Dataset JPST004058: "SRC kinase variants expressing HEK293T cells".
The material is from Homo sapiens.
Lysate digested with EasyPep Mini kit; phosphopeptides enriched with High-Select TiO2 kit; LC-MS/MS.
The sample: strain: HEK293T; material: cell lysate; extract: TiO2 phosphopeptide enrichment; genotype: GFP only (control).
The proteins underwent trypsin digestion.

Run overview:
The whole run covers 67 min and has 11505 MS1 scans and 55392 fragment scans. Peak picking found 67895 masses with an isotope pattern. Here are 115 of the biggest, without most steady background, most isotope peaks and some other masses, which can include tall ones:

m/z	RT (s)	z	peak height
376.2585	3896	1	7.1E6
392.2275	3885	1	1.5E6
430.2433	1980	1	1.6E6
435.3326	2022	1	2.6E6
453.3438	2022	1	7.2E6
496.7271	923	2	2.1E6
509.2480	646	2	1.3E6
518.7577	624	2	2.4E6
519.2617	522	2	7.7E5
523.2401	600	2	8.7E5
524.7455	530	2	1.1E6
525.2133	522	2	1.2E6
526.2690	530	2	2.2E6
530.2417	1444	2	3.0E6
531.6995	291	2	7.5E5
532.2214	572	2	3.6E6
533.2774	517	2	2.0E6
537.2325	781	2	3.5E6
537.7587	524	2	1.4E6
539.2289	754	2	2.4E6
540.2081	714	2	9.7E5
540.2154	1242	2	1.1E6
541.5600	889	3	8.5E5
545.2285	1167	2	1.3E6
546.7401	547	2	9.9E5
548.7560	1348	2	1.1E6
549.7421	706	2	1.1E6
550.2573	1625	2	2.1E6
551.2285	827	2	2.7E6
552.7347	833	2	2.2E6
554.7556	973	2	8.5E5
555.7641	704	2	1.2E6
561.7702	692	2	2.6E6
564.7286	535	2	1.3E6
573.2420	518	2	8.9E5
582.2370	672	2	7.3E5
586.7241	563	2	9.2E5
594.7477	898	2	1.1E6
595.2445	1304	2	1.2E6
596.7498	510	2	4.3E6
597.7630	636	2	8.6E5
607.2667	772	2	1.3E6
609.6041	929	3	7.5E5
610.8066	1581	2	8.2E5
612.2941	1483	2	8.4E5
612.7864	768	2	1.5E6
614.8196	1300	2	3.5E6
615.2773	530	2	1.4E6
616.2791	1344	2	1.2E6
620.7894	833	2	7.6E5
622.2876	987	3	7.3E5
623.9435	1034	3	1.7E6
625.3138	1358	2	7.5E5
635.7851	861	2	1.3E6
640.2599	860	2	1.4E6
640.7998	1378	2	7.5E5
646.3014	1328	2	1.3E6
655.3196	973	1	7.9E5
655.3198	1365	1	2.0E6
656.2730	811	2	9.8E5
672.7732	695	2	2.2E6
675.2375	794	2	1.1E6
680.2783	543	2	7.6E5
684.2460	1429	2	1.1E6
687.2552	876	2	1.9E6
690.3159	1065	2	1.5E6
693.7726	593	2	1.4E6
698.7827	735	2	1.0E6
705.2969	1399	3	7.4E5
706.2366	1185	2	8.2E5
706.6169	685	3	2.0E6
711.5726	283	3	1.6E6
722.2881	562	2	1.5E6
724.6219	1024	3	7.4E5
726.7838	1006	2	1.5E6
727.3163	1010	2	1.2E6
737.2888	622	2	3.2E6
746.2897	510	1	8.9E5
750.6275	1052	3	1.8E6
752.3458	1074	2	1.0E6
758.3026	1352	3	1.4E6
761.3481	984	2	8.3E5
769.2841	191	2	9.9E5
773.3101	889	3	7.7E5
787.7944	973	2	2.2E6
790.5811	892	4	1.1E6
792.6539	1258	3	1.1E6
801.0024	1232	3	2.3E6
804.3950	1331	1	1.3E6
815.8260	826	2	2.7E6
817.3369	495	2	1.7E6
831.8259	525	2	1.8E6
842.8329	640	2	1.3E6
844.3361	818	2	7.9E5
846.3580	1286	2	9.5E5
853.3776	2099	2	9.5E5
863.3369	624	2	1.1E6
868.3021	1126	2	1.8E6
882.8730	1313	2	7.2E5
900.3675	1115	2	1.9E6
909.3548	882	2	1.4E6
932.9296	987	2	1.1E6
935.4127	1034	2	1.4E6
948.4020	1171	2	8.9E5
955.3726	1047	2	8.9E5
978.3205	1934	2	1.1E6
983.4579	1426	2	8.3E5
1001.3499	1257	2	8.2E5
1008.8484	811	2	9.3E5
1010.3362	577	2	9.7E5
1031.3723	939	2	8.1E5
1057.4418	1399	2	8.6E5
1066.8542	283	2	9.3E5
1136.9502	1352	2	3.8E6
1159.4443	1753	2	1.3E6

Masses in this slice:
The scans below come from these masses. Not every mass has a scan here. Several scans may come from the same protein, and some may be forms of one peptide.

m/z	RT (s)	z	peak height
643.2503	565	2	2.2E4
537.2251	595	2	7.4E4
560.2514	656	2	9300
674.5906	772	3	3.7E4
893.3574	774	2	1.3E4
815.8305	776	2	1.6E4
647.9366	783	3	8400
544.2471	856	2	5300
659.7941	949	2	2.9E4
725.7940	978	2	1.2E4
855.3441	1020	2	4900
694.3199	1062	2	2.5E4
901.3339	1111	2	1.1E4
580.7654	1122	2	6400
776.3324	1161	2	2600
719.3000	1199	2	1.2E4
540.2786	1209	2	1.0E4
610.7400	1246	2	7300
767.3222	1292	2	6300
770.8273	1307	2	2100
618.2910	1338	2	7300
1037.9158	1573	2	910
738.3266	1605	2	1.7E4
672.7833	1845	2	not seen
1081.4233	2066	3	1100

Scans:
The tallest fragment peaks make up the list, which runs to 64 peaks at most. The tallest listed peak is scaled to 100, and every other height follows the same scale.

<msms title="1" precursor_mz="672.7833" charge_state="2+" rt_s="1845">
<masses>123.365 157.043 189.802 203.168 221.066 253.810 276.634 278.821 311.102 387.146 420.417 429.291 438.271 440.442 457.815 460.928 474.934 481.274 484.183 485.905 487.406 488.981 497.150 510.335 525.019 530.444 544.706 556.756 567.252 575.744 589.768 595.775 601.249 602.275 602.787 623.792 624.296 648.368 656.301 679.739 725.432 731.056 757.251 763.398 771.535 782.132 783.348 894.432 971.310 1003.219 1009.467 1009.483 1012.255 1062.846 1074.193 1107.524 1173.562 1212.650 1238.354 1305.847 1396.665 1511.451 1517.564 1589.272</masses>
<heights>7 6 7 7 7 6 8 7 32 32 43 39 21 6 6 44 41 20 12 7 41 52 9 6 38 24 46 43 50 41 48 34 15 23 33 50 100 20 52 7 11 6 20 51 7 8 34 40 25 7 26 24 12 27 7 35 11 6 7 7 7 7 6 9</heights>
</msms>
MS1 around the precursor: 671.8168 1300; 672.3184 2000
Peptide: AS[Phospho]PDMDGYPALK
How sure: 90%
From: Protein KIBRA (WWC1, Q8IX03)
What each peak is:
484.183,b5-H3PO4
623.792,parent-H3PO4²⁺
648.368,y6
763.398,y7
894.432,y8
1009.467,y9

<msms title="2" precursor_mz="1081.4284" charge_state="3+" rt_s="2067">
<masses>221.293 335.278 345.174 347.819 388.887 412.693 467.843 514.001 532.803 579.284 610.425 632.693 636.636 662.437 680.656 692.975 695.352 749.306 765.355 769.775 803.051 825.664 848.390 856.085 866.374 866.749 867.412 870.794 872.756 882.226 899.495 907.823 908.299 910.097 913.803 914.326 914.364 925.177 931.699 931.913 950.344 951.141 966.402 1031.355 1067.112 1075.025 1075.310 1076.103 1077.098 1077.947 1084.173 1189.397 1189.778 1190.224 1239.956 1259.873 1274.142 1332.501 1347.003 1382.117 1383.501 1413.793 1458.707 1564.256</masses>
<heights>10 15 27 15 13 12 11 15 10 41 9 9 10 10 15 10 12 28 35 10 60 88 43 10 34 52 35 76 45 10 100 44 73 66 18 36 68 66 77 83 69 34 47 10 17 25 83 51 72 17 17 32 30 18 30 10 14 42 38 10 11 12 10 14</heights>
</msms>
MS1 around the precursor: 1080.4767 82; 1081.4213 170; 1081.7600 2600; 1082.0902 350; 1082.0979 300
Peptide: STGVSFWTQDS[Phospho]DENEQEQQSDTEEGSNK
How sure: 35%
Could also be: STGVSFWTQDSDENEQEQQSDTEEGS[Phospho]NK 10%; STGVSFWTQDSDENEQEQQS[Phospho]DTEEGSNK 5%
From: Protein phosphatase 1 regulatory subunit 12A (PPP1R12A, O14974), if the peptide is right
What each peak is, assuming the first:
345.174,b4
579.284,b6
765.355,b7
848.390,b8-H2O
966.402,y9
1332.501,y22²⁺

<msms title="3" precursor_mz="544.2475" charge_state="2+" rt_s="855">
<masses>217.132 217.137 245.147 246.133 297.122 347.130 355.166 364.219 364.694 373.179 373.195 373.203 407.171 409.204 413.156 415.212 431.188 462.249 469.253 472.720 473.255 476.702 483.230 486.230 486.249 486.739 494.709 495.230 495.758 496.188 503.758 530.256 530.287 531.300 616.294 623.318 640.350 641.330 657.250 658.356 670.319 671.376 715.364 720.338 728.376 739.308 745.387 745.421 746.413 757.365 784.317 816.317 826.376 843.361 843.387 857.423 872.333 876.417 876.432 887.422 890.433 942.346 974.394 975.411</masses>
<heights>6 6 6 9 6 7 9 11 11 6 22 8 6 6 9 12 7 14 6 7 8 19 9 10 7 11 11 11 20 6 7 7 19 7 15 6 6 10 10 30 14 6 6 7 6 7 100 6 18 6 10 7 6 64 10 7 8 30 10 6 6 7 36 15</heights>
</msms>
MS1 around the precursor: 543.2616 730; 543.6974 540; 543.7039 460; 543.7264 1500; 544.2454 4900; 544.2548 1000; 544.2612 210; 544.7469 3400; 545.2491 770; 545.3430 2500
Peptide: IMSQSQVS[Phospho]K
How sure: 75%
Could also be: IMSQS[Phospho]QVSK 20%
From: Double-strand break repair protein MRE11 (MRE11, P49959)
What each peak is, assuming the first:
217.137,a2
373.195,y7-H3PO4²⁺
431.188,internal SQSQ
530.287,y5-H3PO4
658.356,y6-H3PO4
739.308,y6-NH3
745.387,y7-H3PO4
757.365,b7-NH3
843.361,y7
843.387,b8-H3PO4
876.417,y8-H3PO4
974.394,y8

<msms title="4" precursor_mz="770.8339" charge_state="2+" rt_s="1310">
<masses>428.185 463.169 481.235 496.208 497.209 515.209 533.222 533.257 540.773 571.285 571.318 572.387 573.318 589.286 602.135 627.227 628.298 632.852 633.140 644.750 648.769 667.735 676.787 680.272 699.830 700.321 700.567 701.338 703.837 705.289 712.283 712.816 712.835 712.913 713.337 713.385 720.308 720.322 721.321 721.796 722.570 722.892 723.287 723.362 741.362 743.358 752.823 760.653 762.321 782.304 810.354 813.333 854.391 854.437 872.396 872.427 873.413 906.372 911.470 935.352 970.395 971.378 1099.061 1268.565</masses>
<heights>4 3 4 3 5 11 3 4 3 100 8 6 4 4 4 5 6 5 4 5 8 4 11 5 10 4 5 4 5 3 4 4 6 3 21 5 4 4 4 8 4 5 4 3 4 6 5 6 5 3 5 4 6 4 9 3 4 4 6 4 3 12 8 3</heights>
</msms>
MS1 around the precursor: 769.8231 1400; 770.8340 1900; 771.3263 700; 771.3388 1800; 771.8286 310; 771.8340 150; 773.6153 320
Peptide: TSSSTS[Phospho]PLEPPSDR
How sure: 85%
Could also be: TSSST[Phospho]SPLEPPSDR 10%
From: InaD-like protein (PATJ, Q8NI35)
What each peak is, assuming the first:
533.222,b6-H3PO4
540.773,y10-H3PO4²⁺
571.285,y5
676.787,y12²⁺
700.321,y6
720.308,y13²⁺
743.358,b8-H3PO4
762.321,parent-NH3²⁺
872.396,b9-H3PO4
970.395,b9
1268.565,b13-H3PO4

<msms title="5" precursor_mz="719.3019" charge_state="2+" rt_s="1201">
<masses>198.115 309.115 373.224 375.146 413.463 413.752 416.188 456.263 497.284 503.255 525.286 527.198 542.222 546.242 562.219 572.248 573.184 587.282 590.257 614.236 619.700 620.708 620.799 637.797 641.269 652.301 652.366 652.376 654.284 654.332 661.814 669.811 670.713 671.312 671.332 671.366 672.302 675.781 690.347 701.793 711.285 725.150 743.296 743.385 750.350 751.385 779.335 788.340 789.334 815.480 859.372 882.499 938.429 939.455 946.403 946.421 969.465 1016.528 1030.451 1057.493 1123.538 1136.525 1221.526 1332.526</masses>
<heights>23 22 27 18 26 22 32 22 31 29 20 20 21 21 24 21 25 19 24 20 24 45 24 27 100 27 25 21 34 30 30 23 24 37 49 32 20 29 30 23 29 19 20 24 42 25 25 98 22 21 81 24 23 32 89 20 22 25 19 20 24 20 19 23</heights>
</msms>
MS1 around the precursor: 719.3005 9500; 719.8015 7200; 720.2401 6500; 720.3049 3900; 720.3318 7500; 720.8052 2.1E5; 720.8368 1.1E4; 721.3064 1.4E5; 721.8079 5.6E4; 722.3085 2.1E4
Peptide: SESSTSAFST[Phospho]PTR
How sure: 85%
Could also be: SESSTSAFS[Phospho]TPTR 10%
From: PH-interacting protein (PHIP, Q8WWQ0)
What each peak is, assuming the first:
373.224,y3
456.263,y4-H3PO4
641.269,y5
675.781,y12²⁺
690.347,y6-H3PO4
779.335,b8-H2O
788.340,y6
859.372,y7
946.403,y8
1123.538,y11-H3PO4
1221.526,y11
1332.526,y12-H2O

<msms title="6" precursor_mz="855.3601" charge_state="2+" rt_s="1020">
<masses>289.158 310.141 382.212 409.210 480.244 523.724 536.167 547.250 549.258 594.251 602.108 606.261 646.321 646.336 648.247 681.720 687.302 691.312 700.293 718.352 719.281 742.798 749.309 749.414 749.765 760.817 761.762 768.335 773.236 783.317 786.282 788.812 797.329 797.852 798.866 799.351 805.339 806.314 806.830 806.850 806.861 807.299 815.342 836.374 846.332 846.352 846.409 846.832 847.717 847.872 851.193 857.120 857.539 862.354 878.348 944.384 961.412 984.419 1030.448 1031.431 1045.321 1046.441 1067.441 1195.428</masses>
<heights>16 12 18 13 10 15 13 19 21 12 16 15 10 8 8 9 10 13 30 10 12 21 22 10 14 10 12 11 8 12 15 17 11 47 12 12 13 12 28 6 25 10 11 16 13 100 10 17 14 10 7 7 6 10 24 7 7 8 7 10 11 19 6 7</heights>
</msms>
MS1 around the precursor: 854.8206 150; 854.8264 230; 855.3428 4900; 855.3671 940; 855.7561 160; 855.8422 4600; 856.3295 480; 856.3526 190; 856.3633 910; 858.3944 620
Peptide: QPTVAS[Phospho]PAESDEENR
How sure: 90%
From: DNA-binding protein SATB1 (SATB1, Q01826)
What each peak is:
289.158,y2
310.141,b3-NH3
409.210,b4-NH3
480.244,b5-NH3
523.724,y9²⁺
547.250,y4
742.798,y13²⁺
749.309,y6
815.342,b8-NH3
846.352,parent-H2O²⁺
846.832,parent-NH3²⁺
878.348,y7
944.384,b9-NH3
961.412,b9
1046.441,y9
1195.428,y10-H2O

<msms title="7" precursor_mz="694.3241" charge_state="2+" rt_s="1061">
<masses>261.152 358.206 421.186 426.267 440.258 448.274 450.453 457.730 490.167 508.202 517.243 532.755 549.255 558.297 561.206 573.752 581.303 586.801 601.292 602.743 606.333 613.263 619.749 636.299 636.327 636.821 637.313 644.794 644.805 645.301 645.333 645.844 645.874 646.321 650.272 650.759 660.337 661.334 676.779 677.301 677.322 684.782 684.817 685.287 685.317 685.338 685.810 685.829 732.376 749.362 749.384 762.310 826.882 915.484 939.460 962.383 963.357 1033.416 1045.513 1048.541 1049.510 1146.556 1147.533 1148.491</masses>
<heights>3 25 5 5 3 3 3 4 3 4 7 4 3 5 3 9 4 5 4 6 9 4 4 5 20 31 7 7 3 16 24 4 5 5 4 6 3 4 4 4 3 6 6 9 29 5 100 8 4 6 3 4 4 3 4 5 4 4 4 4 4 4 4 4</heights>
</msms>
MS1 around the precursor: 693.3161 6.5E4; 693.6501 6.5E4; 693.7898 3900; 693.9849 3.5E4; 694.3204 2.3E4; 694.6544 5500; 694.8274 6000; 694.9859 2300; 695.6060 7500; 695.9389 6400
Peptide: QLLADHANS[Phospho]PNK
How sure: 99%
From: Trifunctional enzyme subunit alpha, mitochondrial (HADHA, P40939)
What each peak is:
261.152,y2
358.206,y3
426.267,b4
508.202,y9-H2O²⁺
573.752,y10²⁺
581.303,y11-H3PO4²⁺
645.333,parent-H3PO4²⁺
660.337,b6-H2O
661.334,b6-NH3
685.317,parent-H2O²⁺
685.810,parent-NH3²⁺
732.376,b7-NH3
749.362,y7-H3PO4
749.384,b7
962.383,y8
1033.416,y9

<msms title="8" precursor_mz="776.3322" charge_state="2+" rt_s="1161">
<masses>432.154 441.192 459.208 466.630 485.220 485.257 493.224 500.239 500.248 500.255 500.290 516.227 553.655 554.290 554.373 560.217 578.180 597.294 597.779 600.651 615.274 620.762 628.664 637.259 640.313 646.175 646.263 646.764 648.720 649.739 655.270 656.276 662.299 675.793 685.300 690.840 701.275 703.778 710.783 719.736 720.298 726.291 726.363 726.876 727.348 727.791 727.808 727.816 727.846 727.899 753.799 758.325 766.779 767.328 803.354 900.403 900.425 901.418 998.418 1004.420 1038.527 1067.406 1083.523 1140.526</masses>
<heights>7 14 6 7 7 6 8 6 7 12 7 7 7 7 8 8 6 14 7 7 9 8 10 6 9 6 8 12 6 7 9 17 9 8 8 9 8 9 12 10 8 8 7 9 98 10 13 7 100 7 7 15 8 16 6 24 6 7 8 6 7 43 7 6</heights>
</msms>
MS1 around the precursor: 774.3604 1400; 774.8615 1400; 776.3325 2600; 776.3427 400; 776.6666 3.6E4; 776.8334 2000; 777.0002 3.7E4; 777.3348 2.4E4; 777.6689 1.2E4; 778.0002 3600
Peptide: LEEIS[Phospho]PTSDSHEK
How sure: 99%
From: Primary cilium assembly protein FAM149B1 (FAM149B1, Q96BN6)
What each peak is:
485.220,y9-H3PO4²⁺
485.257,b4
500.248,y4
615.274,y5
646.263,y11-H2O²⁺
646.764,y11-H2O²⁺ M+1
655.270,y11²⁺
710.783,y12-H2O²⁺
727.348,parent-H3PO4²⁺
767.328,parent-H2O²⁺
803.354,y7
900.403,y8
1067.406,y9

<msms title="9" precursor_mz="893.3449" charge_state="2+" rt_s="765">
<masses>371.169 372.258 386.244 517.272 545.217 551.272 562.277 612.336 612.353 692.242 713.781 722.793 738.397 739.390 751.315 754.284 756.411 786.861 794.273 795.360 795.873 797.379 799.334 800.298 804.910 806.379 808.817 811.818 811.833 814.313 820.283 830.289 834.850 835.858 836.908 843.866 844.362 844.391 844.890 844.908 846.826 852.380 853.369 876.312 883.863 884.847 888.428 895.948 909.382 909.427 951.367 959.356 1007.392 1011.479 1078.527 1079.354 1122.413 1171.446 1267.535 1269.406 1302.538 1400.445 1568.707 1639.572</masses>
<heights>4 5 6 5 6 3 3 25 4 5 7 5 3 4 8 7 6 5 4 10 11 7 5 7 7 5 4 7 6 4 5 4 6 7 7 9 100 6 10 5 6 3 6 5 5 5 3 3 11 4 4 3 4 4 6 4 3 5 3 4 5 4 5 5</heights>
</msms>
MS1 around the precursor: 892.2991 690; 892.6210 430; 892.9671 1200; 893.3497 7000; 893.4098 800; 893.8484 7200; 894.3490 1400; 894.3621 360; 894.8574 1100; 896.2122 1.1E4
Peptide: VSSSRS[Phospho]VS[Phospho]GS[Phospho]PEPAAK
How sure: 50%
From: Serine/arginine repetitive matrix protein 1 (SRRM1, Q8IYB3), if the peptide is right
What each peak is:
386.244,y4
517.272,b5
612.336,y6
751.315,y14-H3PO4²⁺
800.298,y14²⁺
820.283,b15²⁺
844.362,parent-H3PO4²⁺
884.847,parent-NH3²⁺
909.382,b9-H3PO4
1171.446,y11-H3PO4
1269.406,y11
1400.445,b12
1639.572,b15

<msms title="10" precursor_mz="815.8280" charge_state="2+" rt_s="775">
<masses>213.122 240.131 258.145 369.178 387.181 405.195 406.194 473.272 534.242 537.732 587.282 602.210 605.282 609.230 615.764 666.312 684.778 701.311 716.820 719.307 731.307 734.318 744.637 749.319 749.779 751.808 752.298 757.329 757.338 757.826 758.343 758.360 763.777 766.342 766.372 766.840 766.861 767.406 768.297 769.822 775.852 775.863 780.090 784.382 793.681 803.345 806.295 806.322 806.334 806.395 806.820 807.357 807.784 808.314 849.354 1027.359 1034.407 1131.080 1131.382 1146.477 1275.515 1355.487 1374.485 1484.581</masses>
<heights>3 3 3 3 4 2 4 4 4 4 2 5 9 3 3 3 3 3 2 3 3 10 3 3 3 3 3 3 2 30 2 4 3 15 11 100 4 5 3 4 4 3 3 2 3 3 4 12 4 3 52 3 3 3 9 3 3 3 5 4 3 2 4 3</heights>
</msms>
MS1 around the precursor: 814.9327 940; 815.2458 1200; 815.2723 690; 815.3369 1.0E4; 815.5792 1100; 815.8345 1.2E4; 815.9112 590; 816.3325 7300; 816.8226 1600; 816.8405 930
Peptide: EKEIS[Phospho]DDEAEEEK
How sure: 99%
From: Heat shock protein HSP 90-beta (HSP90AB1, P08238)
What each peak is:
240.131,b2-H2O
258.145,b2
369.178,b3-H2O
387.181,b3
405.195,y3
534.242,y4
605.282,y5
734.318,y6
766.840,parent-H3PO4²⁺
806.820,parent-H2O²⁺
849.354,y7
1131.382,y9
1146.477,y10-H3PO4
1275.515,y11-H3PO4
1355.487,b11
1484.581,y12-NH3

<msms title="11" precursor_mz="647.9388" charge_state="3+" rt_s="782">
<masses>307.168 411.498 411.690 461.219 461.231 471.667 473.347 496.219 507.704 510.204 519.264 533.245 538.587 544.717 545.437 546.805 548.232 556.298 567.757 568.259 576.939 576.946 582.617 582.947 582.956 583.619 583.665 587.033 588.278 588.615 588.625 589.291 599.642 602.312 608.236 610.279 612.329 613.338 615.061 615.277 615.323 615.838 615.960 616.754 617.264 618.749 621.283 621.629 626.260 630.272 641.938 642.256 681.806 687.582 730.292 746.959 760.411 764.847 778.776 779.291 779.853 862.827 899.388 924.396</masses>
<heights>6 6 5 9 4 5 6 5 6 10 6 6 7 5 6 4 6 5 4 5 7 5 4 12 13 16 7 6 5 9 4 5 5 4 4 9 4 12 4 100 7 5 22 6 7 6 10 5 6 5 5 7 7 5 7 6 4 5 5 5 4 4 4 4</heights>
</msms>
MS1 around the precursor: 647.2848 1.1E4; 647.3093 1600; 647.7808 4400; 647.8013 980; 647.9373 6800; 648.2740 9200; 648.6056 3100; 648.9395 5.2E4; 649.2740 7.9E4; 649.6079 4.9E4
Peptide: RVS[Phospho]S[Phospho]SRSVSGS[Phospho]PEPAAK
How sure: 15%
Could also be: RVSSS[Phospho]RS[Phospho]VSGS[Phospho]PEPAAK 15%; RVSS[Phospho]S[Phospho]RSVSGS[Phospho]PEPAAK 5%; RVSS[Phospho]SRS[Phospho]VSGS[Phospho]PEPAAK 5%
From: Serine/arginine repetitive matrix protein 1 (SRRM1, Q8IYB3), if the peptide is right
What each peak is, assuming the first:
411.690,b7-H3PO4²⁺
461.219,b8-H3PO4²⁺
510.204,b8²⁺
533.245,b10-H3PO4²⁺
544.717,b9-H2O²⁺
612.329,y6
615.277,parent-H3PO4³⁺
616.754,b11-H3PO4²⁺
641.938,parent-H2O³⁺
642.256,parent-NH3³⁺
778.776,b13²⁺
862.827,b15²⁺

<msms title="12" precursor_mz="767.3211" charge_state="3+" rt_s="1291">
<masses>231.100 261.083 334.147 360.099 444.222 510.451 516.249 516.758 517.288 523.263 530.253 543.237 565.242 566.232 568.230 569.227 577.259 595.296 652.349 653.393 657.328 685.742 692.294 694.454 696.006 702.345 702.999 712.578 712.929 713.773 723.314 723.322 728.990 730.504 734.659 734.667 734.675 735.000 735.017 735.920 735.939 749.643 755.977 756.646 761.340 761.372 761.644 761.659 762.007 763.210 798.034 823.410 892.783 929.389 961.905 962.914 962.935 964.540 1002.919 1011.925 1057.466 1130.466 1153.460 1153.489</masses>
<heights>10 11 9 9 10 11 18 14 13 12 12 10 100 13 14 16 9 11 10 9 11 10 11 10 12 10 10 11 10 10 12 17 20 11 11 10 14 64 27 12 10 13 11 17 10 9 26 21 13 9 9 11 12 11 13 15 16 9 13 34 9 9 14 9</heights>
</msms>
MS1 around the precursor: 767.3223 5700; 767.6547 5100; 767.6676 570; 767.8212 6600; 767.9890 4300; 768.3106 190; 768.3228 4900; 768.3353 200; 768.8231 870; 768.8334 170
Peptide: YNTEGRVS[Phospho]PSPSQES[Phospho]LSSSK
How sure: 20%
Could also be: YNTEGRVS[Phospho]PSPS[Phospho]QESLSSSK 10%; YNTEGRVS[Phospho]PSPSQESLS[Phospho]SSK 5%; YNTEGRVS[Phospho]PSPSQESLSS[Phospho]SK 5%
From: WD repeat-containing protein 44 (WDR44, Q5JSH3), if the peptide is right
What each peak is, assuming the first:
261.083,b2-NH3
444.222,internal TEGR
516.249,y10-H3PO4²⁺
565.242,y10²⁺
734.659,parent-H3PO4³⁺
761.644,parent-NH3³⁺
962.935,y18-H3PO4²⁺
1002.919,y18-H2O²⁺
1011.925,y18²⁺
1153.460,b10-H2O

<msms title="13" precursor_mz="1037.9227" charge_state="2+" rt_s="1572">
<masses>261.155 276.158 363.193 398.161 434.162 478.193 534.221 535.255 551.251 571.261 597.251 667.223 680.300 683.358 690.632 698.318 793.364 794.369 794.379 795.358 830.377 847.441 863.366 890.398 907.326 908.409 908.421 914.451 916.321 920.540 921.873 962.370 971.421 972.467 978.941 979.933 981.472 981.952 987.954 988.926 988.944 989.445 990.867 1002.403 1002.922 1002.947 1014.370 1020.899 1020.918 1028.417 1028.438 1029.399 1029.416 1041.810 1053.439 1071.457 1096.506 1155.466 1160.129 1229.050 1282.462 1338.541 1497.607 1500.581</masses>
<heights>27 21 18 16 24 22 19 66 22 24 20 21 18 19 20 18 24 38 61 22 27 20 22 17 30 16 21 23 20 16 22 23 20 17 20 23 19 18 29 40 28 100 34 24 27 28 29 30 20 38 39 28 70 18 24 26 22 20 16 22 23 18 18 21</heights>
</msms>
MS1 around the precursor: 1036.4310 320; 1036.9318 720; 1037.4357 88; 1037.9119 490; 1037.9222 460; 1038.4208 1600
Peptide: AYQDTTLNSS[Phospho]SEYC[Carbamidomethyl]VEK
How sure: 30%
Could also be: AYQDTTLNS[Phospho]SSEYC[Carbamidomethyl]VEK 25%; AYQDTTLNSSS[Phospho]EYC[Carbamidomethyl]VEK 25%; AYQDTTLNSSSEY[Phospho]C[Carbamidomethyl]VEK 5%
From: Putative pre-mRNA-splicing factor ATP-dependent RNA helicase DHX32 (DHX32, Q7L7V1)
What each peak is, assuming the first:
276.158,y2
478.193,b4
535.255,y4
680.300,b6
698.318,y5
793.364,b7
890.398,b8-NH3
988.926,parent-H3PO4²⁺
1002.403,y16²⁺
1029.399,parent-NH3²⁺
1282.462,y10

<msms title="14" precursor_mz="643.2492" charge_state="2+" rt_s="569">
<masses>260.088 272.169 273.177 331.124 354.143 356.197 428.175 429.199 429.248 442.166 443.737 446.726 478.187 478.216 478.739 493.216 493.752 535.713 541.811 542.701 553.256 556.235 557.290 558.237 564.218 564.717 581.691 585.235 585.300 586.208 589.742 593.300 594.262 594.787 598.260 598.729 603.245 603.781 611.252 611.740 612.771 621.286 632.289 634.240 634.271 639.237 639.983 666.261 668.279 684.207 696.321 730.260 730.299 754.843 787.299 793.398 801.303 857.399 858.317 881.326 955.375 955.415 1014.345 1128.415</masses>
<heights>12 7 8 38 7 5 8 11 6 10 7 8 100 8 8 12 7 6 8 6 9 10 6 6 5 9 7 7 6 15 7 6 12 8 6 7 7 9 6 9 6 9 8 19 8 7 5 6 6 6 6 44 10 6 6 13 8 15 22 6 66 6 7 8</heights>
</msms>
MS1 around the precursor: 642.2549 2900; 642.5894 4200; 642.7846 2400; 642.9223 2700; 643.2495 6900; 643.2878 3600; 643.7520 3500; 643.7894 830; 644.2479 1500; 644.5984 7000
Peptide: ASGDPGASGM[Oxidation]S[Phospho]PR
How sure: 95%
From: Putative RNA-binding protein 15B (RBM15B, Q8NDT2)
What each peak is:
260.088,internal SGD
272.169,y2
331.124,b4
428.175,b5
429.199,y9-H3PO4²⁺
478.187,y9²⁺
535.713,y10²⁺
556.235,b7
564.218,y11²⁺
586.208,y4
594.262,parent-H3PO4²⁺
598.729,y12-H2O²⁺
611.252,parent-CH4SO²⁺
632.289,y6-H3PO4
634.240,parent-H2O²⁺
666.261,y6-CH4SO
730.260,y6
801.303,y7
857.399,y9-H3PO4
858.317,y8
955.375,y9

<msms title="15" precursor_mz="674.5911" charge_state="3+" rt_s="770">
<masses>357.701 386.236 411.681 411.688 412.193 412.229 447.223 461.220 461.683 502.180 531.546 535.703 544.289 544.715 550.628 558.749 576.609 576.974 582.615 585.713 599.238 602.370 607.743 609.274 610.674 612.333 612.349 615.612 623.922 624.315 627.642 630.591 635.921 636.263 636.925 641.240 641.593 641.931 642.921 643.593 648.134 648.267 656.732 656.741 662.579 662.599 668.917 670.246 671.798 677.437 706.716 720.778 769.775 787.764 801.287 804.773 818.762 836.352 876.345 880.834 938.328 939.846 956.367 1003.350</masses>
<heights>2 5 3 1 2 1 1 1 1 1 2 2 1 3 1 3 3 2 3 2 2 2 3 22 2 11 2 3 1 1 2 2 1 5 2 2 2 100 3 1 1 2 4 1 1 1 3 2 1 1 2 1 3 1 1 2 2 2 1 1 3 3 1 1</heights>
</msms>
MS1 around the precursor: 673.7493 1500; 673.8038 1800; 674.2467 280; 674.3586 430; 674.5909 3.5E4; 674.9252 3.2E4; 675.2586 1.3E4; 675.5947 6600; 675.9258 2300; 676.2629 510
Peptide: RVSS[Phospho]SRS[Phospho]VS[Phospho]GS[Phospho]PEPAAK
How sure: 20%
Could also be: RVS[Phospho]SS[Phospho]RSVS[Phospho]GS[Phospho]PEPAAK 20%; RVS[Phospho]SSRS[Phospho]VS[Phospho]GS[Phospho]PEPAAK 15%; RVSS[Phospho]S[Phospho]RSVS[Phospho]GS[Phospho]PEPAAK 15%
From: Serine/arginine repetitive matrix protein 1 (SRRM1, Q8IYB3), if the peptide is right
What each peak is, assuming the first:
386.236,y4
411.681,b7-H3PO4²⁺
412.229,b4-H3PO4
461.220,b8-H3PO4²⁺
502.180,y9²⁺
544.715,b9-H3PO4²⁺
612.333,y6
641.931,parent-H3PO4³⁺
656.732,b11-H3PO4²⁺
668.917,parent-NH3³⁺
769.775,b13-H3PO4²⁺
818.762,b13²⁺
836.352,y8
938.328,b16²⁺
1003.350,y9

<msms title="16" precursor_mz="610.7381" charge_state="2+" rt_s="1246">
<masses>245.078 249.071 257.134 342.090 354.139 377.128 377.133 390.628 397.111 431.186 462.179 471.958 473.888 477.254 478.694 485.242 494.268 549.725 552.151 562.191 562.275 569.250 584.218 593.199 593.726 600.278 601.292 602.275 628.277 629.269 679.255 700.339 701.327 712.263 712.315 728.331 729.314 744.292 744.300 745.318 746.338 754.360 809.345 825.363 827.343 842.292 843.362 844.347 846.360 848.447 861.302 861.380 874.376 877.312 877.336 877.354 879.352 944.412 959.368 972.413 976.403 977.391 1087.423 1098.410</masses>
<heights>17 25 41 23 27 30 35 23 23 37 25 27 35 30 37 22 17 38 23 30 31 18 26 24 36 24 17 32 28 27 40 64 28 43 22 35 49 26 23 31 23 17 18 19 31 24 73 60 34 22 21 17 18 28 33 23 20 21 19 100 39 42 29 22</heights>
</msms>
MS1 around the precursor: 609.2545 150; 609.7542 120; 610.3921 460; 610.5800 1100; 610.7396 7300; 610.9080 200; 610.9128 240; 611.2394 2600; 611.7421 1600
Peptide: DEVFHTDQDD
How sure: 99%
From: WD repeat-containing protein 44 (WDR44, Q5JSH3)
What each peak is:
245.078,b2
249.071,y2
354.139,internal HTD
377.128,y3
593.199,y5
600.278,a5
628.277,b5
701.327,a6
712.263,y6-H2O
729.314,b6
844.347,b7
877.336,y7
944.412,a8
959.368,y8-NH3
972.413,b8
976.403,y8
1087.423,b9

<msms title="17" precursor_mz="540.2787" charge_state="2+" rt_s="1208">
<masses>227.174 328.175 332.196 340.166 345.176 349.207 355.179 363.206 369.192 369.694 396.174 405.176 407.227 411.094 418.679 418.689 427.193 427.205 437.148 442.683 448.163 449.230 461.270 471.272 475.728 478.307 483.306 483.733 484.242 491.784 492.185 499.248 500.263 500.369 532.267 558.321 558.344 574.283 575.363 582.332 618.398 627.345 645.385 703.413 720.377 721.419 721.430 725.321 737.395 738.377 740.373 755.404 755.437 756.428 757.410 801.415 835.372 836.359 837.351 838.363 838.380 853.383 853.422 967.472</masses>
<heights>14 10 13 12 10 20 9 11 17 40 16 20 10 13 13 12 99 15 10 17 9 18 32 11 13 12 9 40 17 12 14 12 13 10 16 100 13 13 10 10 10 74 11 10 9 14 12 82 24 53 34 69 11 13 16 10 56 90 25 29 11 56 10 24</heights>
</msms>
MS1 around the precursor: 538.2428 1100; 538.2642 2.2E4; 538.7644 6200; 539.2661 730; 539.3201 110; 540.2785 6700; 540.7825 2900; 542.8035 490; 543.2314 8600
Peptide: LIQS[Phospho]PVTNK
How sure: 99%
From: Glucosaminyl-phosphatidylinositol-acyltransferase PIGW (PIGW, Q7Z7B1)
What each peak is:
227.174,b2
345.176,y3-NH3
418.679,y7-NH3²⁺
427.193,y7²⁺
461.270,y4
483.733,y8²⁺
492.185,internal QS[Phospho]PV
558.321,y5
627.345,y6-H3PO4
721.419,b7-H3PO4
725.321,y6
755.404,y7-H3PO4
835.372,y7-H2O
836.359,y7-NH3
853.383,y7

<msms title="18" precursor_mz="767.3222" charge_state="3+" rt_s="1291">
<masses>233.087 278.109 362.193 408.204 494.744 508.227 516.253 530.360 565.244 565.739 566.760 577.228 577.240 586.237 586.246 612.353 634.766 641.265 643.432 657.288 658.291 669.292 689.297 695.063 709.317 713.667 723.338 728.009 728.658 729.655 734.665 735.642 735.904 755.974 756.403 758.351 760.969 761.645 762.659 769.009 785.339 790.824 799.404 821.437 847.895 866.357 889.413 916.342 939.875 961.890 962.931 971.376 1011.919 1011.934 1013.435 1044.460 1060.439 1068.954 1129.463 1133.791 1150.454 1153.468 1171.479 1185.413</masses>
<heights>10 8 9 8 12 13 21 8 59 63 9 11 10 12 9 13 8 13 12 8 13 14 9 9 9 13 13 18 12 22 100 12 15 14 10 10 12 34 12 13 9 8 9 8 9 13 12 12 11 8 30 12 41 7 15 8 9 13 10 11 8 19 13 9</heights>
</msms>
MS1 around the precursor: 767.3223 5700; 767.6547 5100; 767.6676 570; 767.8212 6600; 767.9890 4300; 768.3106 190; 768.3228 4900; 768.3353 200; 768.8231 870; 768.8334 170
Peptide: YNTEGRVS[Phospho]PSPSQES[Phospho]LSSSK
How sure: 60%
Could also be: YNTEGRVS[Phospho]PSPS[Phospho]QESLSSSK 20%
From: WD repeat-containing protein 44 (WDR44, Q5JSH3), if the peptide is right
What each peak is, assuming the first:
278.109,b2
408.204,y4
516.253,y10-H3PO4²⁺
565.244,y10²⁺
577.240,b10-H2O²⁺
586.246,b10²⁺
634.766,b11²⁺
641.265,y17³⁺
657.288,y12²⁺
669.292,b12-H2O²⁺
734.665,parent-H3PO4³⁺
761.645,parent-NH3³⁺
847.895,y16-H3PO4²⁺
889.413,b8-H3PO4
962.931,y18-H3PO4²⁺
1011.919,y18²⁺
1060.439,y19-NH3²⁺
1068.954,y19²⁺
1129.463,y10
1153.468,b10-H2O
1171.479,b10

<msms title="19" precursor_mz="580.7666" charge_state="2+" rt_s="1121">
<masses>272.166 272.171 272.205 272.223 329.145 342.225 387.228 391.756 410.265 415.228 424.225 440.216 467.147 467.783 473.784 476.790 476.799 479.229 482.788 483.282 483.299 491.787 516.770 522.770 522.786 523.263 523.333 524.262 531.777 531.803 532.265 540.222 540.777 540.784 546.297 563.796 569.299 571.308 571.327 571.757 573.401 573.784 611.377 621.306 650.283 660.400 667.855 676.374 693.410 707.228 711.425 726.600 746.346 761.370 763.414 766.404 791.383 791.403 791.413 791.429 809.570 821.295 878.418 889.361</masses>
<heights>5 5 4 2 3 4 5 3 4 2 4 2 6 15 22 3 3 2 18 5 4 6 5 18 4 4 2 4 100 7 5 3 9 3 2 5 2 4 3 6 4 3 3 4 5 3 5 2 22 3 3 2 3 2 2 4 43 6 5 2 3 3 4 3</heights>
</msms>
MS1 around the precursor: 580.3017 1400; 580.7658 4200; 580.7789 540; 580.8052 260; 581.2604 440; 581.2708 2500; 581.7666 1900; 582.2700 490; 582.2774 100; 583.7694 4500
Peptide: LARLS[Phospho]ST[Phospho]PR
How sure: 30%
Could also be: LARLS[Phospho]S[Phospho]TPR 5%
From: Protein FAM83D (FAM83D, Q9H4H8), if the peptide is right
What each peak is, assuming the first:
272.171,y2
523.333,b5-H3PO4
531.777,parent-H3PO4²⁺
540.222,y4
571.757,parent-H2O²⁺
621.306,b5
707.228,y5
791.383,b7-H3PO4
878.418,y7-H3PO4
889.361,b7

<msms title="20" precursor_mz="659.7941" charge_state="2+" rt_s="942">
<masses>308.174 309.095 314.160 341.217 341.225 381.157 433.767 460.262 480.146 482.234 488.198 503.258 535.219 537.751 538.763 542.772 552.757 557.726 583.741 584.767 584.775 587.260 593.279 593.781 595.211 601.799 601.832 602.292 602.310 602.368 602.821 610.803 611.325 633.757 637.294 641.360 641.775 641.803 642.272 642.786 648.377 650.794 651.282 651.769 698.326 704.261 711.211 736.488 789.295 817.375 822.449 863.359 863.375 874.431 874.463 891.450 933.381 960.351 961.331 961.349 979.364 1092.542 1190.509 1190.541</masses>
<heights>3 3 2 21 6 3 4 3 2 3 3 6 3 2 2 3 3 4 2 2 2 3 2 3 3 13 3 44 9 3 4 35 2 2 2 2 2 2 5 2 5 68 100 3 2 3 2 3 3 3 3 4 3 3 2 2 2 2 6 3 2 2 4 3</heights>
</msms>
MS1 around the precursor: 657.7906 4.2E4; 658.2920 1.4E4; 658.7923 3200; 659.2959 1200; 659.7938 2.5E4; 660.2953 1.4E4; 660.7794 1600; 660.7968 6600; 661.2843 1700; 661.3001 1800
Peptide: QSNS[Phospho]SSGLHPPK
How sure: 85%
Could also be: QS[Phospho]NSSSGLHPPK 5%
From: DmX-like protein 1 (DMXL1, Q9Y485)
What each peak is, assuming the first:
308.174,internal GLH
341.217,y3
503.258,y10-H3PO4²⁺
537.751,b11-H3PO4²⁺
587.260,y11-NH3²⁺
610.803,parent-H3PO4²⁺
648.377,y6
650.794,parent-H2O²⁺
651.282,parent-NH3²⁺
711.211,b7-NH3
822.449,y8
960.351,b9-H2O
961.349,b9-NH3
1092.542,y11-H3PO4
1190.509,y11

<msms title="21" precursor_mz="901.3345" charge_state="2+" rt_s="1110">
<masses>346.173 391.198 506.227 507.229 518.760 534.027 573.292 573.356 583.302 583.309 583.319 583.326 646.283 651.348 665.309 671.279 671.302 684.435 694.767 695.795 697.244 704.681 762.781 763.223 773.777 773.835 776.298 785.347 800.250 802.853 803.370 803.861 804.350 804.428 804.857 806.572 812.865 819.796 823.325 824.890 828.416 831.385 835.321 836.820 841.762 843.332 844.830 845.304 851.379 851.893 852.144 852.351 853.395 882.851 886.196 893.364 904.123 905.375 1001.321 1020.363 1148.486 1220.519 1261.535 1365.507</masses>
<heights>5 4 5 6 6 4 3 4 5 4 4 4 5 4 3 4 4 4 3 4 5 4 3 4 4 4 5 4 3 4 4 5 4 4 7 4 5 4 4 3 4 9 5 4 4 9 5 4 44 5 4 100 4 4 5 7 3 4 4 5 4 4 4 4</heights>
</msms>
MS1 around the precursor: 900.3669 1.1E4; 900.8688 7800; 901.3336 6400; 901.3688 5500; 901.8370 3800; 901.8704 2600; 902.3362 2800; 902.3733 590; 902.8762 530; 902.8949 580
Peptide: YNLDAS[Phospho]EEEDS[Phospho]NKK
How sure: 99%
From: Zinc finger Ran-binding domain-containing protein 2 (ZRANB2, O95218)
What each peak is:
391.198,b3
506.227,b4
646.283,b6-H3PO4
671.279,y5
762.781,y12²⁺
819.796,y13²⁺
831.385,y7-H3PO4
852.351,parent-H3PO4²⁺

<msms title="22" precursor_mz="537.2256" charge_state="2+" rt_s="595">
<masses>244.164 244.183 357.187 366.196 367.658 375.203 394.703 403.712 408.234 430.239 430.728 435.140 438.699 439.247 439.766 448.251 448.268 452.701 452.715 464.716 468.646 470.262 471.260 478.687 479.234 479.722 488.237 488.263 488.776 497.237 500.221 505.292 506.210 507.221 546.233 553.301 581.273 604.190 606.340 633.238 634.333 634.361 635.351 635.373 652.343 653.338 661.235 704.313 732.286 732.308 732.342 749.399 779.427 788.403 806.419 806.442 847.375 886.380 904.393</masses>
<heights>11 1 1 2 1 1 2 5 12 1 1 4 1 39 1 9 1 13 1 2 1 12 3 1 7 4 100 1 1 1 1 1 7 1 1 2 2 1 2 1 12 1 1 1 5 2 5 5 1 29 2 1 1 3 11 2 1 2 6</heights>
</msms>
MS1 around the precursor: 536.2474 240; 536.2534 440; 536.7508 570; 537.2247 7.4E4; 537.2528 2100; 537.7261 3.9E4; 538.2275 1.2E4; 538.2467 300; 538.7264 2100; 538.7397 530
Peptide: VS[Phospho]RT[Phospho]PEPK
How sure: 98%
From: Serine/arginine repetitive matrix protein 1 (SRRM1, Q8IYB3)
What each peak is:
244.164,y2
438.699,y7-H3PO4²⁺
470.262,y4
478.687,y7-H2O²⁺
488.237,parent-H3PO4²⁺
506.210,b4-H3PO4
553.301,y5-H3PO4
604.190,b4
732.308,b6-H3PO4

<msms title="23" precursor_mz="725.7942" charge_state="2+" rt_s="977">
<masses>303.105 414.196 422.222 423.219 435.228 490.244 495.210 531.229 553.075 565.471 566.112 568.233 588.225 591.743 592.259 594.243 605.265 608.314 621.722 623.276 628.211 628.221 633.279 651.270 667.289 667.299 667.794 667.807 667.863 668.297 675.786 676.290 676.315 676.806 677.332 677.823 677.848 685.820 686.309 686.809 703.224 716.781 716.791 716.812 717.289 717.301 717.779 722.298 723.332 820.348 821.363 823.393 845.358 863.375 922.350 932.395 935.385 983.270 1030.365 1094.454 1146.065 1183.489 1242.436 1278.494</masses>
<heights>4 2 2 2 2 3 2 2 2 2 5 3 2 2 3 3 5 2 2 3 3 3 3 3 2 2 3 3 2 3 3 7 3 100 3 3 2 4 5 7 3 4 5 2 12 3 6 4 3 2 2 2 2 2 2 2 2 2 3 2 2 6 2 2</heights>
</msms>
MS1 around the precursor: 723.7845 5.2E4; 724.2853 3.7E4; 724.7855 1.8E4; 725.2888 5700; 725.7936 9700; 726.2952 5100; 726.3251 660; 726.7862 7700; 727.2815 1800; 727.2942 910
Peptide: RTYS[Phospho]DEANQMR
How sure: 90%
From: Rab11 family-interacting protein 5 (RAB11FIP5, Q9BXF6)
What each peak is:
490.244,b4-H3PO4
531.229,y4-NH3
588.225,b4
605.265,b5-H3PO4
676.806,parent-H3PO4²⁺
716.791,parent-H2O²⁺
717.289,parent-NH3²⁺
845.358,y7-H2O
863.375,y7
932.395,y8-H3PO4
1030.365,y8

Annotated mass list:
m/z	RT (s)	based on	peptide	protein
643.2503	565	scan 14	ASGDPGASGM[Oxidation]S[Phospho]PR	RBM15B
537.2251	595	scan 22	VS[Phospho]RT[Phospho]PEPK	SRRM1
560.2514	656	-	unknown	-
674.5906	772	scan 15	RVSS[Phospho]SRS[Phospho]VS[Phospho]GS[Phospho]PEPAAK (only a guess)	SRRM1, if the peptide is right
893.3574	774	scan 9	VSSSRS[Phospho]VS[Phospho]GS[Phospho]PEPAAK (uncertain)	SRRM1, if the peptide is right
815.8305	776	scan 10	EKEIS[Phospho]DDEAEEEK	HSP90AB1
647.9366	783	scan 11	RVS[Phospho]S[Phospho]SRSVSGS[Phospho]PEPAAK (only a guess)	SRRM1, if the peptide is right
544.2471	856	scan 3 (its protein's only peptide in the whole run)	IMSQSQVS[Phospho]K (site uncertain)	MRE11 (rests on one peptide)
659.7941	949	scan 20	QSNS[Phospho]SSGLHPPK (site uncertain)	DMXL1
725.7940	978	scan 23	RTYS[Phospho]DEANQMR	RAB11FIP5
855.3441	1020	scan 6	QPTVAS[Phospho]PAESDEENR	SATB1
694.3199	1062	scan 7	QLLADHANS[Phospho]PNK	HADHA
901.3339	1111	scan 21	YNLDAS[Phospho]EEEDS[Phospho]NKK	ZRANB2
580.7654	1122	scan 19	LARLS[Phospho]ST[Phospho]PR (only a guess)	FAM83D, if the peptide is right
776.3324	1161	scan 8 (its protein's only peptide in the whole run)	LEEIS[Phospho]PTSDSHEK	FAM149B1 (rests on one peptide)
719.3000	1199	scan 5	SESSTSAFST[Phospho]PTR (site uncertain)	PHIP
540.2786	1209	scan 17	LIQS[Phospho]PVTNK	PIGW
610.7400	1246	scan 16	DEVFHTDQDD	WDR44
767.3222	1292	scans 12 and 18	YNTEGRVS[Phospho]PSPSQES[Phospho]LSSSK (uncertain)	WDR44, if the peptide is right
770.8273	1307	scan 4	TSSSTS[Phospho]PLEPPSDR (site uncertain)	PATJ
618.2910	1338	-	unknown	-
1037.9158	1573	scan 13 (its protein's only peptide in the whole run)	AYQDTTLNSS[Phospho]SEYC[Carbamidomethyl]VEK (site uncertain)	DHX32 (rests on one peptide)
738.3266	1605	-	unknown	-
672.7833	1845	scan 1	AS[Phospho]PDMDGYPALK	WWC1
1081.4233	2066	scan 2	STGVSFWTQDS[Phospho]DENEQEQQSDTEEGSNK (only a guess)	PPP1R12A, if the peptide is right